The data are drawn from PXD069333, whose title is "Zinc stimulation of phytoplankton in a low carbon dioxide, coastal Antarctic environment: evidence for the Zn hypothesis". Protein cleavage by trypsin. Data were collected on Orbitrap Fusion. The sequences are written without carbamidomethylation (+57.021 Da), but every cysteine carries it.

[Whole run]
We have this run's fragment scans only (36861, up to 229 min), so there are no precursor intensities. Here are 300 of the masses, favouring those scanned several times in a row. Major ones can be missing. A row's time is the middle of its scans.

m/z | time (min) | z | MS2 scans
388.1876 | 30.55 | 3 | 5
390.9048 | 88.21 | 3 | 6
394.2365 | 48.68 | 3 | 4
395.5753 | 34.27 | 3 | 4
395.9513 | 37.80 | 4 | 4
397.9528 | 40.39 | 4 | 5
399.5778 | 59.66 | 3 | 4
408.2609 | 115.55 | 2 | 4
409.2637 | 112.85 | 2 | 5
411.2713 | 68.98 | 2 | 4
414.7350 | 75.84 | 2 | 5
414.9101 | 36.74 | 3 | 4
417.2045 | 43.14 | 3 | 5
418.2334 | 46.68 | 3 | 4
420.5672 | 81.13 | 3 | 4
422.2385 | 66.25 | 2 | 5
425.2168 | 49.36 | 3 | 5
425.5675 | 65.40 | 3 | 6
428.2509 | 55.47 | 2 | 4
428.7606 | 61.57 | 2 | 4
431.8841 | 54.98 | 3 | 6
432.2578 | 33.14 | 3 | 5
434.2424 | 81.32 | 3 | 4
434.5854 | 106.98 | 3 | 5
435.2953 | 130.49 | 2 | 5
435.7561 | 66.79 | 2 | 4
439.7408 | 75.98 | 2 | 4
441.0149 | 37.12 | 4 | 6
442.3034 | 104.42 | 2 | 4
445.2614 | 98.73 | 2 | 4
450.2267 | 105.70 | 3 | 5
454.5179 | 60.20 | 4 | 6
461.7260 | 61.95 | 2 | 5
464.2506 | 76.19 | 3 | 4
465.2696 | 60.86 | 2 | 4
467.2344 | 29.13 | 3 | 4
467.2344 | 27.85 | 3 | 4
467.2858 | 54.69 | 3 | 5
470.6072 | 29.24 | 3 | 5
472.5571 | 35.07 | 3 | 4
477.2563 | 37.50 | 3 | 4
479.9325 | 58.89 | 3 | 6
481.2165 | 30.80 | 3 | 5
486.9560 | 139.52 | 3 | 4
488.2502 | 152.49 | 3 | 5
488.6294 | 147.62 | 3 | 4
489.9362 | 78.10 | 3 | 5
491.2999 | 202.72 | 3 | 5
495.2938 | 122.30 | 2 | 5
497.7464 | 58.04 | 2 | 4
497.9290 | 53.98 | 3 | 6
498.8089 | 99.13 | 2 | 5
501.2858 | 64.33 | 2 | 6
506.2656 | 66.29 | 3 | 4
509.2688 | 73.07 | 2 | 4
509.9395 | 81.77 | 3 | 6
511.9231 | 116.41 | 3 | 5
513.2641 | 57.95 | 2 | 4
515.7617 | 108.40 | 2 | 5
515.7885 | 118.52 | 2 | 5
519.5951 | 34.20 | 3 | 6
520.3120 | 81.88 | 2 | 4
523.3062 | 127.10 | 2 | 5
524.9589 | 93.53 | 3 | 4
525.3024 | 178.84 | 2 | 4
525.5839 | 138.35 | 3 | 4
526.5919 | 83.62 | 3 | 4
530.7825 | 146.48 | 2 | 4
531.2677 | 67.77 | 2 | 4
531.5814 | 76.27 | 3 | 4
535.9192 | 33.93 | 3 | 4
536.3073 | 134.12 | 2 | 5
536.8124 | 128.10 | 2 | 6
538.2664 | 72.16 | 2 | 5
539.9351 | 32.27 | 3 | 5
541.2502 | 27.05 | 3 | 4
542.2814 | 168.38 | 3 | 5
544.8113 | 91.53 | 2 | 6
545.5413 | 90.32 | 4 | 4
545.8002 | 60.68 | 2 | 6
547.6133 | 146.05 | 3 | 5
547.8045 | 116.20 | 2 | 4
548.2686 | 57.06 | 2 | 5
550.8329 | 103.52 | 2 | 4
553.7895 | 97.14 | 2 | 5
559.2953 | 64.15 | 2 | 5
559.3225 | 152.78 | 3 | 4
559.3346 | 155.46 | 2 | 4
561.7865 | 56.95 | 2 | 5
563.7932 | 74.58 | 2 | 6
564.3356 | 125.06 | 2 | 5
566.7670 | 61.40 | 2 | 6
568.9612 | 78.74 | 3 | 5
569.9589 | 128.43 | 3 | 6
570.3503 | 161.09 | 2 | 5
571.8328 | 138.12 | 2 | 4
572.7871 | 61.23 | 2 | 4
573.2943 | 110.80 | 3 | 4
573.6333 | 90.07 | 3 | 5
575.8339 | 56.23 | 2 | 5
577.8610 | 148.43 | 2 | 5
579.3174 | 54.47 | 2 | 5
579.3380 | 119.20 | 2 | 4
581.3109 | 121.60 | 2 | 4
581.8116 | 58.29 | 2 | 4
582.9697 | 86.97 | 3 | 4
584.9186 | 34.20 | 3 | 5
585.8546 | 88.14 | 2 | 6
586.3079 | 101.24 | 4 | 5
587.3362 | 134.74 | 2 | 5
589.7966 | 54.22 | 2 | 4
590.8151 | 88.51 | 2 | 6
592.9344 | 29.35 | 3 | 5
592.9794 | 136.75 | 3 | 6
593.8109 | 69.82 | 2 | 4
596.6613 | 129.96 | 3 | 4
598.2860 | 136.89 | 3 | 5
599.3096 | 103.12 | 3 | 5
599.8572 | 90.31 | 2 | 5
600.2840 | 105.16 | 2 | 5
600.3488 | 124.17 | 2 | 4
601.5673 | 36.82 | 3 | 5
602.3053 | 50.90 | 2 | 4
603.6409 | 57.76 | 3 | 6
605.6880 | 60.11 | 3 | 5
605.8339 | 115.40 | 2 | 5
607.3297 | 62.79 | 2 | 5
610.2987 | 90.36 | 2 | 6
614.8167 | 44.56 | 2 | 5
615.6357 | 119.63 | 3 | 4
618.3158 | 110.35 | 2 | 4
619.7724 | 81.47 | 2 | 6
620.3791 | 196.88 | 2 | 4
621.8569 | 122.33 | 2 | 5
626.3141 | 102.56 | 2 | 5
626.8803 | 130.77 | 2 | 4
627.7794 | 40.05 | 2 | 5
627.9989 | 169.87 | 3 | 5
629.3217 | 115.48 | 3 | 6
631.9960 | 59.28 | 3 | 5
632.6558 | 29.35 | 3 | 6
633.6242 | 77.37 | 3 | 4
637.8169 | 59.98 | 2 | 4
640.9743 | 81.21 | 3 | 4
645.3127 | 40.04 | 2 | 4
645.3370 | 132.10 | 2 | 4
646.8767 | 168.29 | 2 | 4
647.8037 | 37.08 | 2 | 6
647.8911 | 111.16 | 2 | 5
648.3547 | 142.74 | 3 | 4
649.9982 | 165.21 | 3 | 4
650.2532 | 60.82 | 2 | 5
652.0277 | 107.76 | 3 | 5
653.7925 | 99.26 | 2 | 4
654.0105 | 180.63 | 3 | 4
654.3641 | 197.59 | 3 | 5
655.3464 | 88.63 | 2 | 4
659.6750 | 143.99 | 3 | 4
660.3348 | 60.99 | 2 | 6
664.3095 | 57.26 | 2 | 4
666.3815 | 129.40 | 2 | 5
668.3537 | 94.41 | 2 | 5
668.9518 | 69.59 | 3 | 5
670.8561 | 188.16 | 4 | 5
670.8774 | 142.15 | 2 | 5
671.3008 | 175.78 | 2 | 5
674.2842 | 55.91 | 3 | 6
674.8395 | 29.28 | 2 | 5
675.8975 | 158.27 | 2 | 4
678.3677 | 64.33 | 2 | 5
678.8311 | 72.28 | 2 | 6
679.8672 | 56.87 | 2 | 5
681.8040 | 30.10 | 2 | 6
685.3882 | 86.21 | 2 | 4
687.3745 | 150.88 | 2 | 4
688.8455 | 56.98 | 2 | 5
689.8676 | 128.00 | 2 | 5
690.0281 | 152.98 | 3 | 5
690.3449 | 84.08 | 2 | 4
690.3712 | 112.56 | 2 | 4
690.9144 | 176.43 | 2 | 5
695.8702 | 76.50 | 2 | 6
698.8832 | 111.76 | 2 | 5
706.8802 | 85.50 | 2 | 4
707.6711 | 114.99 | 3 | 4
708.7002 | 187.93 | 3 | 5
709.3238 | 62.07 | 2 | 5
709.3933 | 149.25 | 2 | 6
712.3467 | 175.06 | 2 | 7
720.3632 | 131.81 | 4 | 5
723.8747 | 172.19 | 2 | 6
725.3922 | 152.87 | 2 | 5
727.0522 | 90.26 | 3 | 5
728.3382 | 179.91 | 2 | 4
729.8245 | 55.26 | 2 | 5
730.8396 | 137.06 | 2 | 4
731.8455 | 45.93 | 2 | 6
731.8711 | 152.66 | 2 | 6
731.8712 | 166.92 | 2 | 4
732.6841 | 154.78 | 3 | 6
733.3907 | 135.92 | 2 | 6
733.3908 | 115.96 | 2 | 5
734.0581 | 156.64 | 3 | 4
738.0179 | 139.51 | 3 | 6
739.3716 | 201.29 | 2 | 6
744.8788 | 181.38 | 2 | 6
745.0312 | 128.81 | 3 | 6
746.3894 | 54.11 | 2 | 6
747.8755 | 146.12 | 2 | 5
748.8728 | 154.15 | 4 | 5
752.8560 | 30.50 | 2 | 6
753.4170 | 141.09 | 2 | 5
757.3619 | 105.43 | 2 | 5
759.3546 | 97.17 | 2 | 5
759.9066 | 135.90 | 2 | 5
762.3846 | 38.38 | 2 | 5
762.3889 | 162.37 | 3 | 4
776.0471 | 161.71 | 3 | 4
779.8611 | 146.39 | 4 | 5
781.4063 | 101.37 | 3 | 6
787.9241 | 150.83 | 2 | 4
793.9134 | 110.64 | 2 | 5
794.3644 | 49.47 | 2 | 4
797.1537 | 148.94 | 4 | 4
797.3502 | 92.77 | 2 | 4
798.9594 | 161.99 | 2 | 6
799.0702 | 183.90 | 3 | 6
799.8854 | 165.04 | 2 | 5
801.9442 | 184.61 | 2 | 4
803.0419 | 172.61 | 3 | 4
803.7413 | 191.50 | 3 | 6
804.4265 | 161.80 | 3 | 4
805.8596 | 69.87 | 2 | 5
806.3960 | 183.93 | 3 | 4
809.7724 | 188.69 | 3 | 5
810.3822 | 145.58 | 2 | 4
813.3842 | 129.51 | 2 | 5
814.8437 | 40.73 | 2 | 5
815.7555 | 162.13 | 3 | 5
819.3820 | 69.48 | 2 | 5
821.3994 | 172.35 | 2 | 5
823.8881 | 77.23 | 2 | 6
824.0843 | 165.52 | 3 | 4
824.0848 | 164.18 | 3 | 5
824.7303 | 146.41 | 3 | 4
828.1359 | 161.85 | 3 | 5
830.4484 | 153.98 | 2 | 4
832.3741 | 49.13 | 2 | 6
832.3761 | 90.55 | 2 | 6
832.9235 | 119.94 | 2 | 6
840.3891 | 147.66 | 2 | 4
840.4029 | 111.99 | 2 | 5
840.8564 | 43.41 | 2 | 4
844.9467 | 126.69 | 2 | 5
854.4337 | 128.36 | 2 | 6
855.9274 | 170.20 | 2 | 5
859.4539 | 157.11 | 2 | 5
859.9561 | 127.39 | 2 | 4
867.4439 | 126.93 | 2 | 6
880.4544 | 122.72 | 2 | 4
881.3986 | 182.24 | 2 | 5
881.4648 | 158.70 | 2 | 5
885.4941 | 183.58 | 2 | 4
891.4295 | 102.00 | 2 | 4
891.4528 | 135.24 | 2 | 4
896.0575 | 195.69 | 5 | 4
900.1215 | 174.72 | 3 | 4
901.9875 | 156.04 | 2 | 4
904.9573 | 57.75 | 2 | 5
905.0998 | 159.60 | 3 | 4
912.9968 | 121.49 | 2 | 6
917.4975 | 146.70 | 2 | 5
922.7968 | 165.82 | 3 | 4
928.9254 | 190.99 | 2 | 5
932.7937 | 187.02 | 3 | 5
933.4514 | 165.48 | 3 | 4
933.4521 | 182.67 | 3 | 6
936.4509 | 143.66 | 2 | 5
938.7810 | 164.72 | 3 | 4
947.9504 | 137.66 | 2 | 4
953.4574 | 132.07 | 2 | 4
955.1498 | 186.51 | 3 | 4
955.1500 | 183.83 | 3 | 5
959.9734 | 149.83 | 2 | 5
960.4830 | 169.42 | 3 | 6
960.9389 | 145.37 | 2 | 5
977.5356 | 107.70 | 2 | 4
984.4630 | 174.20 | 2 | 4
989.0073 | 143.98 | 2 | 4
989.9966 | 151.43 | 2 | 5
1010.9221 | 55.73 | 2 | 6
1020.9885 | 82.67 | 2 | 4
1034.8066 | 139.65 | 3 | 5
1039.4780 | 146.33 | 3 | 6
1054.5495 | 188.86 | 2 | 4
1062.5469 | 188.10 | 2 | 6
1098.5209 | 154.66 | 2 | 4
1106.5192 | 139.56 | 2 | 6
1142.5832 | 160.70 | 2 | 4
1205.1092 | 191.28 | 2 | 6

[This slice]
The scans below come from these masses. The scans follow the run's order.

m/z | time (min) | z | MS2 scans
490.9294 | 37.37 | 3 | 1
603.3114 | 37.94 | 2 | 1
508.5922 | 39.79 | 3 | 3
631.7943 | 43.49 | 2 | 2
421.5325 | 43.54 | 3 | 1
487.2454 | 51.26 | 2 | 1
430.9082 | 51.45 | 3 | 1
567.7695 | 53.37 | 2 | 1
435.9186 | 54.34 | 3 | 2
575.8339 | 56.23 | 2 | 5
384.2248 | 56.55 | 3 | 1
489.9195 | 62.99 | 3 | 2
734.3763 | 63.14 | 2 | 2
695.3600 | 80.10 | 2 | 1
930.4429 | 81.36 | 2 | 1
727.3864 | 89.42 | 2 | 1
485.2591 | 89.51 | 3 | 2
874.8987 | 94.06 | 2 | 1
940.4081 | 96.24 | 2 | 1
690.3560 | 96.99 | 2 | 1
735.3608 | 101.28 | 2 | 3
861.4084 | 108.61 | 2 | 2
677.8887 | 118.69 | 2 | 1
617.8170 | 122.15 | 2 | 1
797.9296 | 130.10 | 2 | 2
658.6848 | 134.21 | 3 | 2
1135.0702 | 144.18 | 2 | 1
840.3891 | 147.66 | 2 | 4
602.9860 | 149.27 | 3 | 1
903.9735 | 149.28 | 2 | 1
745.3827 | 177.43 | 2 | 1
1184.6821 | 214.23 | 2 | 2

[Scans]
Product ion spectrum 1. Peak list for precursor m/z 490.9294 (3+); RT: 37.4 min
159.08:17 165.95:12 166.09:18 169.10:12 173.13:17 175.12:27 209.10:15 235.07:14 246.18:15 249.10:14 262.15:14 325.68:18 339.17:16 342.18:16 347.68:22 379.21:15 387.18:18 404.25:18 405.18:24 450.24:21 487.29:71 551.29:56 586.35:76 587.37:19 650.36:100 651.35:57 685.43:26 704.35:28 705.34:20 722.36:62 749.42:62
Best candidate: LQHANSAVVM(+15.99)SAVK (confident, 99%)
Identified fragments: 650.36 = y6, 487.29 = y5-CH4SO, 722.36 = b7, 749.42 = y7, 551.29 = y5, 704.35 = b7-H2O, 685.43 = y7-CH4SO, 405.18 = int(VM(+15.99)SA), 450.24 = b4, 705.34 = b7-NH3, 325.68 = y6^2, 404.25 = y4, 159.08 = int(SA), 379.21 = b3, 246.18 = y2, 235.07 = int(M(+15.99)S)

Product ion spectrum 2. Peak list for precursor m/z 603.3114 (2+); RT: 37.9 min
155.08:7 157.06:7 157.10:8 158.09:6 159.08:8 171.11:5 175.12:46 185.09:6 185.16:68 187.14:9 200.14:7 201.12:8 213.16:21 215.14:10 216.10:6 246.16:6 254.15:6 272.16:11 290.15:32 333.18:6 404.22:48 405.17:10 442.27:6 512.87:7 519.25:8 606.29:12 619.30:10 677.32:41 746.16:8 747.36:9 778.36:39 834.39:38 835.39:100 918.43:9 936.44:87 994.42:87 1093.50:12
Best candidate: VGITGTASDASAR (likely, 75%)
Identified fragments: 835.39 = y9, 936.44 = y10, 404.22 = y4, 175.12 = y1, 677.32 = y7, 778.36 = y8, 606.29 = y6, 272.16 = int(GIT), 215.14 = int(IT), 187.14 = int(IT-CO), 918.43 = y10-H2O, 519.25 = y5, 159.08 = int(TG), 157.10 = b2, 333.18 = y3, 158.09 = y1-NH3, 246.16 = y2, 254.15 = int(GIT-H2O), 171.11 = int(GI)

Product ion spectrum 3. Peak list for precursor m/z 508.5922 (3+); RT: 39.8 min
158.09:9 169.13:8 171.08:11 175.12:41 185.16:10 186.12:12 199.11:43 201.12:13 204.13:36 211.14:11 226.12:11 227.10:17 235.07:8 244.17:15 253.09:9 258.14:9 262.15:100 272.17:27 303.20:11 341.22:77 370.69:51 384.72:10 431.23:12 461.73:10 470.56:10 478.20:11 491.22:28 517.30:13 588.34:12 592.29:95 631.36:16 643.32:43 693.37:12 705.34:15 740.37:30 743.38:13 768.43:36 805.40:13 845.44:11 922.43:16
Best candidate: unidentified

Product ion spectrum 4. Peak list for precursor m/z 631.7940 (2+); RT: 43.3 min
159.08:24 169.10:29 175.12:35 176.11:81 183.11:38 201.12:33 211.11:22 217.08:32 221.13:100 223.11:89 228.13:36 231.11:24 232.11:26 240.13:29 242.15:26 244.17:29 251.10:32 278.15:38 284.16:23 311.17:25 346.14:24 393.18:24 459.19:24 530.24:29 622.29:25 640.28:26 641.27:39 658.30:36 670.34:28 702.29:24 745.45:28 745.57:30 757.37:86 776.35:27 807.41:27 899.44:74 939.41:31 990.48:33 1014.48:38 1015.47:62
Best candidate: FTDAAVQHDMK (confident, 99%)
Identified fragments: 221.13 = a2, 757.37 = y6, 899.44 = y8, 641.27 = y5-NH3, 278.15 = y2, 658.30 = y5, 530.24 = y4, 242.15 = int(AAV), 640.28 = y5-H2O, 231.11 = b2-H2O, 346.14 = b3-H2O, 393.18 = y3

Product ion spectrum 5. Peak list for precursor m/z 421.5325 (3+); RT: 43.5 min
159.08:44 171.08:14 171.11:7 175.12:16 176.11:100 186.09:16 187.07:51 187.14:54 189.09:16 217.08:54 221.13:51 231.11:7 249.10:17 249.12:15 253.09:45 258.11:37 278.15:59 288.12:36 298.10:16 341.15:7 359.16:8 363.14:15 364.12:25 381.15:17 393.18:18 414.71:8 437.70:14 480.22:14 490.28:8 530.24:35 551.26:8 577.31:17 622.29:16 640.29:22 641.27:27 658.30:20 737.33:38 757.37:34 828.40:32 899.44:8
The same neutral mass as scan 4, at another charge and at about the same time. Shared peaks include that scan's y2, y3, y4, y5, y6 and y8.
Best candidate: FTDAAVQHDMK (confident, 99%)
Identified fragments: 278.15 = y2, 221.13 = a2, 258.11 = int(DAA), 288.12 = int(TDA), 530.24 = y4, 757.37 = y6, 828.40 = y7, 641.27 = y5-NH3, 640.29 = y5-H2O, 658.30 = y5, 393.18 = y3, 381.15 = int(QHD), 249.12 = b2, 480.22 = int(VQHD), 359.16 = int(TDAA), 414.71 = y7^2, 899.44 = y8, 231.11 = b2-H2O

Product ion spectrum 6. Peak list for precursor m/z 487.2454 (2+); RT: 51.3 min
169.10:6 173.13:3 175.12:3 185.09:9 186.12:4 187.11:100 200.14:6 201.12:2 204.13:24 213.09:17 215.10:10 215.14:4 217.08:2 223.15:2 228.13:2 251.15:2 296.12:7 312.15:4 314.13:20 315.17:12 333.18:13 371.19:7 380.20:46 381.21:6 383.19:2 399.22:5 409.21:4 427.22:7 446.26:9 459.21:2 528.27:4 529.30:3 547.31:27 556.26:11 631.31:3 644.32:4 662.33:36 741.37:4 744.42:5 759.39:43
Best candidate: DVPDTLEGK (confident, 99%)
Identified fragments: 187.11 = a2, 380.20 = y7^2, 759.39 = y7, 662.33 = y6, 547.31 = y5, 204.13 = y2, 314.13 = int(PDT), 213.09 = int(PD), 333.18 = y3, 315.17 = y3-H2O, 556.26 = int(PDTLE), 215.10 = b2, 446.26 = y4, 185.09 = int(PD-CO), 296.12 = int(PDT-H2O), 371.19 = y7-H2O^2, 427.22 = int(PDTL), 215.14 = int(TL), 312.15 = b3, 186.12 = y2-H2O, 741.37 = y7-H2O, 644.32 = y6-H2O, 529.30 = y5-H2O, 217.08 = int(DT), 459.21 = int(DTLE)

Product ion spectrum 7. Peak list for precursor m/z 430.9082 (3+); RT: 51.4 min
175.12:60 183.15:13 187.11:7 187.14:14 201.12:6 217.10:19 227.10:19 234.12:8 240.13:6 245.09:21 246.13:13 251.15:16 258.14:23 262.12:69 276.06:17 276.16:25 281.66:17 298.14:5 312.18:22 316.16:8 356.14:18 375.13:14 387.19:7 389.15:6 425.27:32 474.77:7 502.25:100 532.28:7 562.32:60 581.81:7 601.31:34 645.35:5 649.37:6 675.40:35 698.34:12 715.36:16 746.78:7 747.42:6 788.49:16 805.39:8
Best candidate: KVDCILHLHR (confident, 99%)
Identified fragments: 562.32 = y4, 175.12 = y1, 675.40 = y5, 425.27 = y3, 312.18 = y2, 281.66 = y4^2, 788.49 = y6, 375.13 = int(VDC), 532.28 = y8^2, 474.77 = y7^2, 581.81 = y9^2, 389.15 = int(DCI)

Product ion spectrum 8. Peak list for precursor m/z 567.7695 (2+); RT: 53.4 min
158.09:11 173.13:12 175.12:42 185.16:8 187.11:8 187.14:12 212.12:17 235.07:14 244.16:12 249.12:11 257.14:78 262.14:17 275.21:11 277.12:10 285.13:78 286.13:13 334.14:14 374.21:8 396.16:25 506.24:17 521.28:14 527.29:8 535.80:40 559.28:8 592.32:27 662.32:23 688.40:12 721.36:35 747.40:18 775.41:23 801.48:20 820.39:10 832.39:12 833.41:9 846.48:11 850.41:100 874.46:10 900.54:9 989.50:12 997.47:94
Best candidate: HFEEAFAGAR (confident, 99%)
Identified fragments: 850.41 = y8, 997.47 = y9, 285.13 = b2, 257.14 = a2, 175.12 = y1, 721.36 = y7, 592.32 = y6, 396.16 = b3-H2O, 521.28 = y5, 832.39 = y8-H2O, 249.12 = int(FE-CO), 158.09 = y1-NH3, 277.12 = int(FE), 374.21 = y4

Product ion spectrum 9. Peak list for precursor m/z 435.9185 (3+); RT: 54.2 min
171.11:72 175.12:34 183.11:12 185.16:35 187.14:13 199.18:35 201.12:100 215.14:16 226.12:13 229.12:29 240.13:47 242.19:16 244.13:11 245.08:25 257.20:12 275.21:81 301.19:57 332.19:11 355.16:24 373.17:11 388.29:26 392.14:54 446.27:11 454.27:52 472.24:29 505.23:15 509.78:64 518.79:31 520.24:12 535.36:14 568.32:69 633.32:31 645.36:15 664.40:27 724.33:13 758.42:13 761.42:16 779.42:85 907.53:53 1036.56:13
Best candidate: GLVEKDEFIKK (confident, 99%)
Identified fragments: 201.12 = int(VE-CO), 779.42 = y6, 275.21 = y2, 171.11 = b2, 568.32 = y9^2, 509.78 = y8-H2O^2, 392.14 = int(DEF), 907.53 = y7, 454.27 = y7^2, 518.79 = y8^2, 229.12 = int(VE), 472.24 = int(VEKD), 664.40 = y5, 388.29 = y3, 245.08 = int(DE), 761.42 = y6-H2O, 242.19 = a3, 505.23 = int(DEFI), 535.36 = y4, 1036.56 = y8, 257.20 = y2-H2O, 244.13 = int(KD)

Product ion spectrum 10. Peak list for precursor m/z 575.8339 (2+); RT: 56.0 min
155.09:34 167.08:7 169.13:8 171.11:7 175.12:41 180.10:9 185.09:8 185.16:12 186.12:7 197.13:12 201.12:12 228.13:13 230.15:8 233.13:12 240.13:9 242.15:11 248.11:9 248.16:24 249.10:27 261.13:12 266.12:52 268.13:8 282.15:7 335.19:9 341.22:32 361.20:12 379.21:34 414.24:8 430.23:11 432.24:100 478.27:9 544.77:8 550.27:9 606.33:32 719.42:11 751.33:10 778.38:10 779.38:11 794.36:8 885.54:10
Best candidate: HQIVQIPSTK (confident, 99%)
Identified fragments: 432.24 = y4, 266.12 = b2, 379.21 = b3, 606.33 = b5, 341.22 = int(QIV), 249.10 = b2-NH3, 248.16 = y2, 228.13 = int(VQ), 361.20 = b3-H2O, 242.15 = int(QI), 719.42 = b6, 885.54 = y8, 248.11 = b2-H2O, 478.27 = b4, 335.19 = y3, 185.09 = int(PS), 414.24 = y4-H2O, 230.15 = y2-H2O, 167.08 = int(PS-H2O)

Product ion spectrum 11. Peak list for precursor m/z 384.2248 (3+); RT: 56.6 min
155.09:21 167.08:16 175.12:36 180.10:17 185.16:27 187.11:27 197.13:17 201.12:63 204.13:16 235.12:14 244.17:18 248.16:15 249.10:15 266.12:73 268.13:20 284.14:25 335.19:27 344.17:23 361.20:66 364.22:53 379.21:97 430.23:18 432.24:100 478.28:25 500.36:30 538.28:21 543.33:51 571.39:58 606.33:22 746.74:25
Same neutral mass as scan 10, in a different charge state. Shared peaks include scan 10's b2, b3, b4, b5, y2, y3 and y4.
Best candidate: HQIVQIPSTK (confident, 99%)
Identified fragments: 432.24 = y4, 379.21 = b3, 266.12 = b2, 361.20 = b3-H2O, 335.19 = y3, 478.28 = b4, 606.33 = b5, 249.10 = b2-NH3, 248.16 = y2

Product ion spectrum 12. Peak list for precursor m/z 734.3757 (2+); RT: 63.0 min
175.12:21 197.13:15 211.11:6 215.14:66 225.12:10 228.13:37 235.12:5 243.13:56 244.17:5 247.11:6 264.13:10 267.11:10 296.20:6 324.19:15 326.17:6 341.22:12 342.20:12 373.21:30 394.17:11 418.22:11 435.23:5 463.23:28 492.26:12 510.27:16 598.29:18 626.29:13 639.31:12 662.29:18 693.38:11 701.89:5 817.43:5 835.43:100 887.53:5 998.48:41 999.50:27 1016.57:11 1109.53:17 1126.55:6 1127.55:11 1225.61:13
Best candidate: ELVQYPVEHPEK (confident, 99%)
Identified fragments: 835.43 = y7, 215.14 = a2, 243.13 = b2, 998.48 = y8, 228.13 = int(VQ), 373.21 = y3, 463.23 = int(PVEH), 1109.53 = y9-NH3, 510.27 = y4, 324.19 = b3-H2O, 197.13 = int(PV), 1225.61 = y10, 342.20 = b3, 639.31 = y5, 341.22 = int(LVQ), 492.26 = y4-H2O, 418.22 = y7^2, 225.12 = b2-H2O, 267.11 = int(EH), 326.17 = int(PVE), 1126.55 = y9, 235.12 = int(HP), 817.43 = y7-H2O

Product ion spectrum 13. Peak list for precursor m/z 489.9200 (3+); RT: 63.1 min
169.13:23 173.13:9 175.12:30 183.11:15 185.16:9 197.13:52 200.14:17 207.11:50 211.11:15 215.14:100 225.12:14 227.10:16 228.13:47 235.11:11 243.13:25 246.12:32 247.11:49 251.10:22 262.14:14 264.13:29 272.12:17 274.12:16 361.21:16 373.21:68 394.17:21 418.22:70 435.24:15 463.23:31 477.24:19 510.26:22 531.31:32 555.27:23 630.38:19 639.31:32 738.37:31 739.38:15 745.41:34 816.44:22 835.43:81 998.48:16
Same neutral mass as scan 12, at another charge and at about the same time. Recurring here: scan 12's b2, y3, y4, y5, y7, y7^2 and y8.
Best candidate: ELVQYPVEHPEK (confident, 99%)
Identified fragments: 215.14 = a2, 835.43 = y7, 418.22 = y7^2, 373.21 = y3, 197.13 = int(PV), 228.13 = int(VQ), 639.31 = y5, 463.23 = int(PVEH), 243.13 = b2, 169.13 = int(PV-CO), 555.27 = y9-NH3^2, 510.26 = y4, 200.14 = int(VQ-CO), 227.10 = int(PE), 998.48 = y8, 225.12 = b2-H2O

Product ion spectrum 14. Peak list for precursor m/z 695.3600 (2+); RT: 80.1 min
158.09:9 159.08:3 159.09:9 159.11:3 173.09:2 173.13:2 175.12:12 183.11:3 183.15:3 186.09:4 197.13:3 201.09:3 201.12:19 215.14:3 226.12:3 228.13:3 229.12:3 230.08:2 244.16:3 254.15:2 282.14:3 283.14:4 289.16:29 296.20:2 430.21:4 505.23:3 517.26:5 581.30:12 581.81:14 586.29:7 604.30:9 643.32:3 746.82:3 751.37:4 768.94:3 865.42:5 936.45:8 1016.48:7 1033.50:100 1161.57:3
Best candidate: DIKPANFVTDGGR (confident, 99%)
Identified fragments: 1033.50 = y10, 289.16 = y3, 201.12 = a2, 581.81 = y11^2 iso1, 175.12 = y1, 581.30 = y11^2, 604.30 = y6, 158.09 = y1-NH3, 936.45 = y9, 1016.48 = y10-NH3, 517.26 = y10^2, 865.42 = y8, 186.09 = int(AN), 283.14 = int(PAN), 430.21 = int(PANF), 751.37 = y7, 505.23 = y5, 229.12 = b2, 230.08 = int(DGG)

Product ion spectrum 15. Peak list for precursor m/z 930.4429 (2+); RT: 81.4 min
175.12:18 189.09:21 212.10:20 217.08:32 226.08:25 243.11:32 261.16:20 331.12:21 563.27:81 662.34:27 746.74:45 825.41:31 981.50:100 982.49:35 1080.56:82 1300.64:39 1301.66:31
Best candidate: SENQTGYVGVYVNTSNK (confident, 99%)
Identified fragments: 981.50 = y9, 1080.56 = y10, 563.27 = y5, 1300.64 = y12, 217.08 = b2, 243.11 = int(NQ), 825.41 = y7, 662.34 = y6, 331.12 = b3, 189.09 = a2, 261.16 = y2

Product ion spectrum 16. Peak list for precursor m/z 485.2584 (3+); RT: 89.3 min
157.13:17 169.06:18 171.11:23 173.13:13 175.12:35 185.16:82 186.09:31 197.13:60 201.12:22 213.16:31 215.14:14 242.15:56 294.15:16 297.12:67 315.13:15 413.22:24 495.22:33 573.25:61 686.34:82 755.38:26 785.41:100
Best candidate: EGQIGAIVLCHTR (confident, 99%)
Identified fragments: 785.41 = y6, 686.34 = y5, 185.16 = int(IV-CO), 297.12 = b3-H2O, 573.25 = y4, 242.15 = int(QI), 175.12 = y1, 186.09 = int(GQ), 213.16 = int(IV), 413.22 = y3, 171.11 = int(IG), 169.06 = b2-H2O, 315.13 = b3

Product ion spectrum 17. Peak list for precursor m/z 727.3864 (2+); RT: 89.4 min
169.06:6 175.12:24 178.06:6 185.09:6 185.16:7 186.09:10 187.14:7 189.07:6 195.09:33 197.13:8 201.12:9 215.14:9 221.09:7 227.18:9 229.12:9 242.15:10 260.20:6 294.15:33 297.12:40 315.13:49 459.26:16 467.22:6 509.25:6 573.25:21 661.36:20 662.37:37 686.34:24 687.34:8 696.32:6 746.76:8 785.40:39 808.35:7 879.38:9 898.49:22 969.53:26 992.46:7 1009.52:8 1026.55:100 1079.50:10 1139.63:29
Same neutral mass as scan 16, in a different charge state and at about the same time. The peaks in common include scan 16's b3, y1, y4, y5 and y6.
Best candidate: EGQIGAIVLCHTR (confident, 99%)
Identified fragments: 1026.55 = y9, 315.13 = b3, 297.12 = b3-H2O, 785.40 = y6, 1139.63 = y10, 969.53 = y8, 686.34 = y5, 175.12 = y1, 898.49 = y7, 573.25 = y4, 186.09 = int(GQ), 242.15 = int(QI), 1009.52 = y9-NH3, 169.06 = b2-H2O, 467.22 = b5-H2O

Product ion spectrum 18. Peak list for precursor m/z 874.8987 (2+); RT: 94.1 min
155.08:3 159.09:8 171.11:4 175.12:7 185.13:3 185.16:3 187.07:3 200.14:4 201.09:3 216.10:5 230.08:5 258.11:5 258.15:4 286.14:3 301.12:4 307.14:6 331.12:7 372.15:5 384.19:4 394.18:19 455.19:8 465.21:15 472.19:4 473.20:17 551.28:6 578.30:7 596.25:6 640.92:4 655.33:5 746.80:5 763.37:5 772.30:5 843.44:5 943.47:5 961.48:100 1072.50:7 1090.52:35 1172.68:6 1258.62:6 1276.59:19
Best candidate: AADNTWEPTANLASCK (confident, 99%)
Identified fragments: 961.48 = y9, 1090.52 = y10, 394.18 = y3, 1276.59 = y11, 473.20 = b5, 465.21 = y4, 455.19 = b5-H2O, 159.09 = imm(W), 1072.50 = y10-H2O, 331.12 = int(DNT), 578.30 = y5, 307.14 = y2, 230.08 = int(DN), 372.15 = b4, 943.47 = y9-H2O, 216.10 = int(NT), 258.11 = b3, 763.37 = y7, 301.12 = int(ADN), 384.19 = int(PTAN), 187.07 = int(AD), 185.13 = int(LA)

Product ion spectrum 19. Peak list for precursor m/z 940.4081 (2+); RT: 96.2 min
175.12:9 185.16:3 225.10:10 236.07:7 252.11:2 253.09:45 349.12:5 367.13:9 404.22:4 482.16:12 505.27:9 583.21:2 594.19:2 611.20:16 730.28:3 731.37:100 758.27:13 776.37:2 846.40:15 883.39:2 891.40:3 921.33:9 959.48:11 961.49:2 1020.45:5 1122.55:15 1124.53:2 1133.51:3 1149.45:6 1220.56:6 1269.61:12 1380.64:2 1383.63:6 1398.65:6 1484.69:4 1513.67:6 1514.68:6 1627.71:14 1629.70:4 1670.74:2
Best candidate: DHNDEFYIDPETGATR (confident, 99%)
Identified fragments: 731.37 = y7, 253.09 = b2, 611.20 = b5, 846.40 = y8, 1122.55 = y10, 1627.71 = y14, 758.27 = b6, 482.16 = b4, 1269.61 = y11, 959.48 = y9, 225.10 = a2, 367.13 = b3, 505.27 = y5, 175.12 = y1, 921.33 = b7, 1514.68 = y13 iso1, 1398.65 = y12, 1149.45 = b9, 1513.67 = y13, 349.12 = b3-H2O, 404.22 = y4, 730.28 = b12-NH3^2, 1380.64 = y12-H2O, 252.11 = int(HN), 594.19 = b5-NH3, 583.21 = a5

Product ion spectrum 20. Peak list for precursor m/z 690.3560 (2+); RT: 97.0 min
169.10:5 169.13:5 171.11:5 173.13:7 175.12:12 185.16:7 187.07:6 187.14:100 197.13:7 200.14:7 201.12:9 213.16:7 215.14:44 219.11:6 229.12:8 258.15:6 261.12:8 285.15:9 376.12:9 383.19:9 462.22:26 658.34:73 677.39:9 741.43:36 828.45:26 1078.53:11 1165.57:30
Best candidate: TLSSYGLPVADEK (probable, 90%)
Identified fragments: 187.14 = a2, 658.34 = y6, 215.14 = b2, 1165.57 = y11, 462.22 = y4, 828.45 = y8, 1078.53 = y10, 201.12 = int(LS), 383.19 = int(PVAD), 173.13 = int(LS-CO), 197.13 = b2-H2O, 258.15 = y2-H2O, 187.07 = int(AD), 171.11 = int(GL)

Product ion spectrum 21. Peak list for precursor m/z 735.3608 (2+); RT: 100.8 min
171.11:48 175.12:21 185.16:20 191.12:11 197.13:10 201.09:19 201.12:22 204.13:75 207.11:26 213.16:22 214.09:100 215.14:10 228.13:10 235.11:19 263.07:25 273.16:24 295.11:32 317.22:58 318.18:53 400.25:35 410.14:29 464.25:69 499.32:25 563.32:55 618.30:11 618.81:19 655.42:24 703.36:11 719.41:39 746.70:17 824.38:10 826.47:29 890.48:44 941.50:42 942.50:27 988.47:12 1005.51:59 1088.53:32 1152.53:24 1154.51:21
Best candidate: VAFM(+15.99)DGNGVVM(+15.99)LGK (confident, 99%)
Identified fragments: 204.13 = y2, 464.25 = y4, 1005.51 = y10, 317.22 = y3, 563.32 = y5, 318.18 = b3, 171.11 = b2, 890.48 = y9, 941.50 = y10-CH4SO, 719.41 = y7, 400.25 = y4-CH4SO, 1088.53 = y11-CH4SO, 295.11 = int(FM(+15.99)), 410.14 = int(FM(+15.99)D), 826.47 = y9-CH4SO, 263.07 = int(M(+15.99)D), 499.32 = y5-CH4SO, 655.42 = y7-CH4SO, 1152.53 = y11, 703.36 = precursor-CH4SO^2

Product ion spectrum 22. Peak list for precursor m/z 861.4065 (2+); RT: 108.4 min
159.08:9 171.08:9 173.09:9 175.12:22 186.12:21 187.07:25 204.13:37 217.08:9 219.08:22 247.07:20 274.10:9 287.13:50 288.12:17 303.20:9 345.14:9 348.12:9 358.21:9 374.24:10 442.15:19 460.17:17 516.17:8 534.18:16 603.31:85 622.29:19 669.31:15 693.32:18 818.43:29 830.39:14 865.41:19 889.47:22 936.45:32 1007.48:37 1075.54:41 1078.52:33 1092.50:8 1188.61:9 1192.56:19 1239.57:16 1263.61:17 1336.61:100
Best candidate: TANVPFCTIDPTETR (probable, 90%)
Identified fragments: 1336.61 = y11, 603.31 = y5, 287.13 = b3, 175.12 = y1, 1239.57 = y10, 173.09 = b2, 1092.50 = y9

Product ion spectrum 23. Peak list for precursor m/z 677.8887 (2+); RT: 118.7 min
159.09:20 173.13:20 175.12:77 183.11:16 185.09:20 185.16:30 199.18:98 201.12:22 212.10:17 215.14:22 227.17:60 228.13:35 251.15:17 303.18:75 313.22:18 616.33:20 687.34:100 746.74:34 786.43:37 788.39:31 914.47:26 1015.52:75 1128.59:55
Best candidate: LLLGGLTPTADQR (confident, 99%)
Identified fragments: 687.34 = y6, 199.18 = a2, 175.12 = y1, 1015.52 = y10, 303.18 = y2, 227.17 = b2, 1128.59 = y11, 228.13 = int(LGG), 788.39 = y7, 215.14 = int(LT)

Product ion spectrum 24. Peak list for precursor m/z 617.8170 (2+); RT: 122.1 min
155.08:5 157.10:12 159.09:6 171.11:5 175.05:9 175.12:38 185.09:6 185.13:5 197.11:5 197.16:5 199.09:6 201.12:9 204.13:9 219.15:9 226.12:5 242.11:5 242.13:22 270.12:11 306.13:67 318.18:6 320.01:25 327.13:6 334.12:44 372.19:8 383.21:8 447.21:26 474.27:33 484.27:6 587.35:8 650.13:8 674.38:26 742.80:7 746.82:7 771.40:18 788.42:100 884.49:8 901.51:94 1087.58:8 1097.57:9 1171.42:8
Best candidate: M(+15.99)WINSLGIER (confident, 99%)
Identified fragments: 788.42 = y7, 901.51 = y8, 306.13 = a2, 334.12 = b2, 175.12 = y1, 474.27 = y4, 447.21 = b3, 674.38 = y6, 771.40 = y7-NH3, 270.12 = b2-CH4SO, 201.12 = int(SL), 884.49 = y8-NH3, 1087.58 = y9, 587.35 = y5, 372.19 = int(NSLG), 383.21 = b3-CH4SO, 159.09 = imm(W), 171.11 = int(LG)

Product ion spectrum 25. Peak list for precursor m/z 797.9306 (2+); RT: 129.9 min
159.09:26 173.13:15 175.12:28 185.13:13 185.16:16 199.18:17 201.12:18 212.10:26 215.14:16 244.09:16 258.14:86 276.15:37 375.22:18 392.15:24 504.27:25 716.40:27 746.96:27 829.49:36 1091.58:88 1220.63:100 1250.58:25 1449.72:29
Best candidate: RPYTVVLFDEVEK (probable, 90%)
Identified fragments: 1220.63 = b10, 1091.58 = b9, 258.14 = y2-H2O, 276.15 = y2, 829.49 = b7, 716.40 = b6, 504.27 = y4, 375.22 = y3, 201.12 = int(TV), 173.13 = int(TV-CO)

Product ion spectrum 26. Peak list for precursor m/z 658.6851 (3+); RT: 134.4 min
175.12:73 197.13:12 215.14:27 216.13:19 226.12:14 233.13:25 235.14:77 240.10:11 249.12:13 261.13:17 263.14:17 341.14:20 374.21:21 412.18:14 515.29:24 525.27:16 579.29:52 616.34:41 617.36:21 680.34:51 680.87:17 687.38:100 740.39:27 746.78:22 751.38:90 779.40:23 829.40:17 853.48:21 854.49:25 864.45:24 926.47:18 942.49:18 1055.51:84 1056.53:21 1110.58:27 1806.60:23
Best candidate: SKPQDAIIEQIATGSM(+15.99)LR (probable, 90%)
Identified fragments: 687.38 = y7-CH4SO, 751.38 = y7, 175.12 = y1, 579.29 = y5, 680.34 = y6, 616.34 = y6-CH4SO, 1110.58 = b10, 740.39 = b7, 515.29 = y5-CH4SO, 853.48 = b8, 341.14 = int(PQD), 216.13 = b2, 525.27 = int(PQDAI), 412.18 = int(PQDA)

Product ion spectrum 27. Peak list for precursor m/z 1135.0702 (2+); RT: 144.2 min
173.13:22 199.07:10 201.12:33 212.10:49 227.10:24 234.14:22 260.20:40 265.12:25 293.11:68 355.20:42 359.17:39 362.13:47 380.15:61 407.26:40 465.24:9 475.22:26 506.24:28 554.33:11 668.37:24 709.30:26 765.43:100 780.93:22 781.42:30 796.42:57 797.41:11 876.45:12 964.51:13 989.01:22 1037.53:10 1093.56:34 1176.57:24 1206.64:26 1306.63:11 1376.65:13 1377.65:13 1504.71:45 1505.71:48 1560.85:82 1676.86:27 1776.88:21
Best candidate: unassigned

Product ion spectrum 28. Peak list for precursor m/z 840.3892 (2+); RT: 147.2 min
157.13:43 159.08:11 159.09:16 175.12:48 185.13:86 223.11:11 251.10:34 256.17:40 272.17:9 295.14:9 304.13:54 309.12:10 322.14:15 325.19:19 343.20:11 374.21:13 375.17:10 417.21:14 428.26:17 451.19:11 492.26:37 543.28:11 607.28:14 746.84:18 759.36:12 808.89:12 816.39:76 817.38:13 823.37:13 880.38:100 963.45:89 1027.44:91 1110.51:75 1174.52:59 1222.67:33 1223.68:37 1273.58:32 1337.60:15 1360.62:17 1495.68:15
Best candidate: ALASYFFGSEDAM(+15.99)VR (confident, 99%)
Identified fragments: 880.38 = y8, 1027.44 = y9, 963.45 = y9-CH4SO, 185.13 = b2, 816.39 = y8-CH4SO, 1174.52 = y10, 304.13 = int(ASY-H2O), 175.12 = y1, 157.13 = a2, 256.17 = b3, 492.26 = y4, 251.10 = int(SY), 1273.58 = y11-CH4SO, 325.19 = b4-H2O, 1360.62 = y12-CH4SO, 428.26 = y4-CH4SO, 1495.68 = y13, 322.14 = int(ASY), 1337.60 = y11, 607.28 = y5, 823.37 = y7, 759.36 = y7-CH4SO, 223.11 = int(SY-CO), 343.20 = b4, 159.08 = int(AS), 295.14 = int(FF)

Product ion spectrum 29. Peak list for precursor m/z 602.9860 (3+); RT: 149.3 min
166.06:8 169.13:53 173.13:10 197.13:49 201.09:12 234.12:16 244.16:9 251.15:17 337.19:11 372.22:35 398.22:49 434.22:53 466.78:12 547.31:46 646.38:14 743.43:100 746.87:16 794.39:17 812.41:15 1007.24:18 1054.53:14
Best candidate: IHFMLTSYAPVISAEK (probable, 90%)
Identified fragments: 743.43 = y7, 434.22 = y4, 169.13 = int(PV-CO), 197.13 = int(PV), 398.22 = b3, 547.31 = y5, 372.22 = y7^2, 251.15 = b2, 812.41 = b7-H2O, 646.38 = y6, 201.09 = int(AE)

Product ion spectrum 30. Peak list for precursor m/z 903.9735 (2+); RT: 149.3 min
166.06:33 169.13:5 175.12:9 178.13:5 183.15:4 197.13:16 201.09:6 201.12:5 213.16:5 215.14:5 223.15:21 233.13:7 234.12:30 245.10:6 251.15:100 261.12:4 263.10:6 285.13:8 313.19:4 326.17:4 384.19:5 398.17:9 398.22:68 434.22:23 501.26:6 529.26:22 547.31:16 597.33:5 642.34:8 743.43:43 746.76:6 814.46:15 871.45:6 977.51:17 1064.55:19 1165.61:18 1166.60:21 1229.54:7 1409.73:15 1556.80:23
The same neutral mass as scan 29, at another charge and at about the same time. Shared peaks include that scan's b2, b3, y4, y5 and y7.
Best candidate: IHFMLTSYAPVISAEK (confident, 99%)
Identified fragments: 251.15 = b2, 398.22 = b3, 743.43 = y7, 434.22 = y4, 1556.80 = y14, 529.26 = b4, 1166.60 = y11 iso1, 223.15 = a2, 1064.55 = y10, 1165.61 = y11, 197.13 = int(PV), 547.31 = y5, 814.46 = y8, 1409.73 = y13, 642.34 = b5, 285.13 = int(HF), 201.09 = int(AE), 213.16 = int(VI), 201.12 = int(IS), 169.13 = int(PV-CO), 215.14 = int(LT)

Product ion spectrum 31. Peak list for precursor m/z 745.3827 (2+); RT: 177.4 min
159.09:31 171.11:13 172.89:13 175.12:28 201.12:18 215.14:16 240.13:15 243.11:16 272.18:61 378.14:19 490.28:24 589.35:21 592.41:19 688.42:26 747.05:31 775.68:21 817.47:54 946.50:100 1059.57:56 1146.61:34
Best candidate: AGNTSLEEVVMALR (probable, 90%)
Identified fragments: 946.50 = y8, 1059.57 = y9, 817.47 = y7, 1146.61 = y10, 175.12 = y1, 688.42 = y6, 490.28 = y4, 589.35 = y5, 201.12 = int(SL), 243.11 = b3

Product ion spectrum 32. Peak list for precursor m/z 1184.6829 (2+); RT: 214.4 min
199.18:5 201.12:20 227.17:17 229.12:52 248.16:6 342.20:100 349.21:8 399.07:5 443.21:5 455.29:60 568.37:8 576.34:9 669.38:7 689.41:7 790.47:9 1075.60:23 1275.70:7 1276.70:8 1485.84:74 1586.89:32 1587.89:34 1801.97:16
Best candidate: DILLLDVTPLSLGVETLGGITTK (confident, 99%)
Identified fragments: 342.20 = b3, 1485.84 = y15, 455.29 = b4, 229.12 = b2, 1587.89 = y16 iso1, 1586.89 = y16, 1075.60 = y11, 201.12 = a2, 227.17 = int(IL), 576.34 = y6, 790.47 = y8, 349.21 = y3, 1276.70 = y13 iso1, 568.37 = b5, 1275.70 = y13, 689.41 = y7, 248.16 = y2, 199.18 = int(IL-CO)

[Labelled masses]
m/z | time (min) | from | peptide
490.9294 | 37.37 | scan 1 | LQHANSAVVM(+15.99)SAVK
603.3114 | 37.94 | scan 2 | VGITGTASDASAR (uncertain)
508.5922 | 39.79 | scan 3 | no label
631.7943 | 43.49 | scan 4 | FTDAAVQHDMK
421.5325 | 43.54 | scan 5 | FTDAAVQHDMK
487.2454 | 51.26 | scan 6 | DVPDTLEGK
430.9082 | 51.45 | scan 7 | KVDCILHLHR
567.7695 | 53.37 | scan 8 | HFEEAFAGAR
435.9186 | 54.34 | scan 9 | GLVEKDEFIKK
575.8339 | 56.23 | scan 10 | HQIVQIPSTK
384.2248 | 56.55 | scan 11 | HQIVQIPSTK
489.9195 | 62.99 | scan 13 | ELVQYPVEHPEK
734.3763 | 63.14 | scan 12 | ELVQYPVEHPEK
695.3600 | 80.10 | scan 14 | DIKPANFVTDGGR
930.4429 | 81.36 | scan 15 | SENQTGYVGVYVNTSNK
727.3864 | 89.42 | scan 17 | EGQIGAIVLCHTR
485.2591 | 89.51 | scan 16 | EGQIGAIVLCHTR
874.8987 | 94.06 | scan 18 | AADNTWEPTANLASCK
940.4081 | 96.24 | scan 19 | DHNDEFYIDPETGATR
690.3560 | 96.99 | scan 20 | TLSSYGLPVADEK
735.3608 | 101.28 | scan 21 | VAFM(+15.99)DGNGVVM(+15.99)LGK
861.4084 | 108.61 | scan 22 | TANVPFCTIDPTETR
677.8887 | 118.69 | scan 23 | LLLGGLTPTADQR
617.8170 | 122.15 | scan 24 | M(+15.99)WINSLGIER
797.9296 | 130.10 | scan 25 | RPYTVVLFDEVEK
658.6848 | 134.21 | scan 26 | SKPQDAIIEQIATGSM(+15.99)LR
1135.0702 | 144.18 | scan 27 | no label
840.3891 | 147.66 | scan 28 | ALASYFFGSEDAM(+15.99)VR
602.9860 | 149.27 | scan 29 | IHFMLTSYAPVISAEK
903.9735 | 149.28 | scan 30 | IHFMLTSYAPVISAEK
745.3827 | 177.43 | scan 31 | AGNTSLEEVVMALR
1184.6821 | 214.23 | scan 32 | DILLLDVTPLSLGVETLGGITTK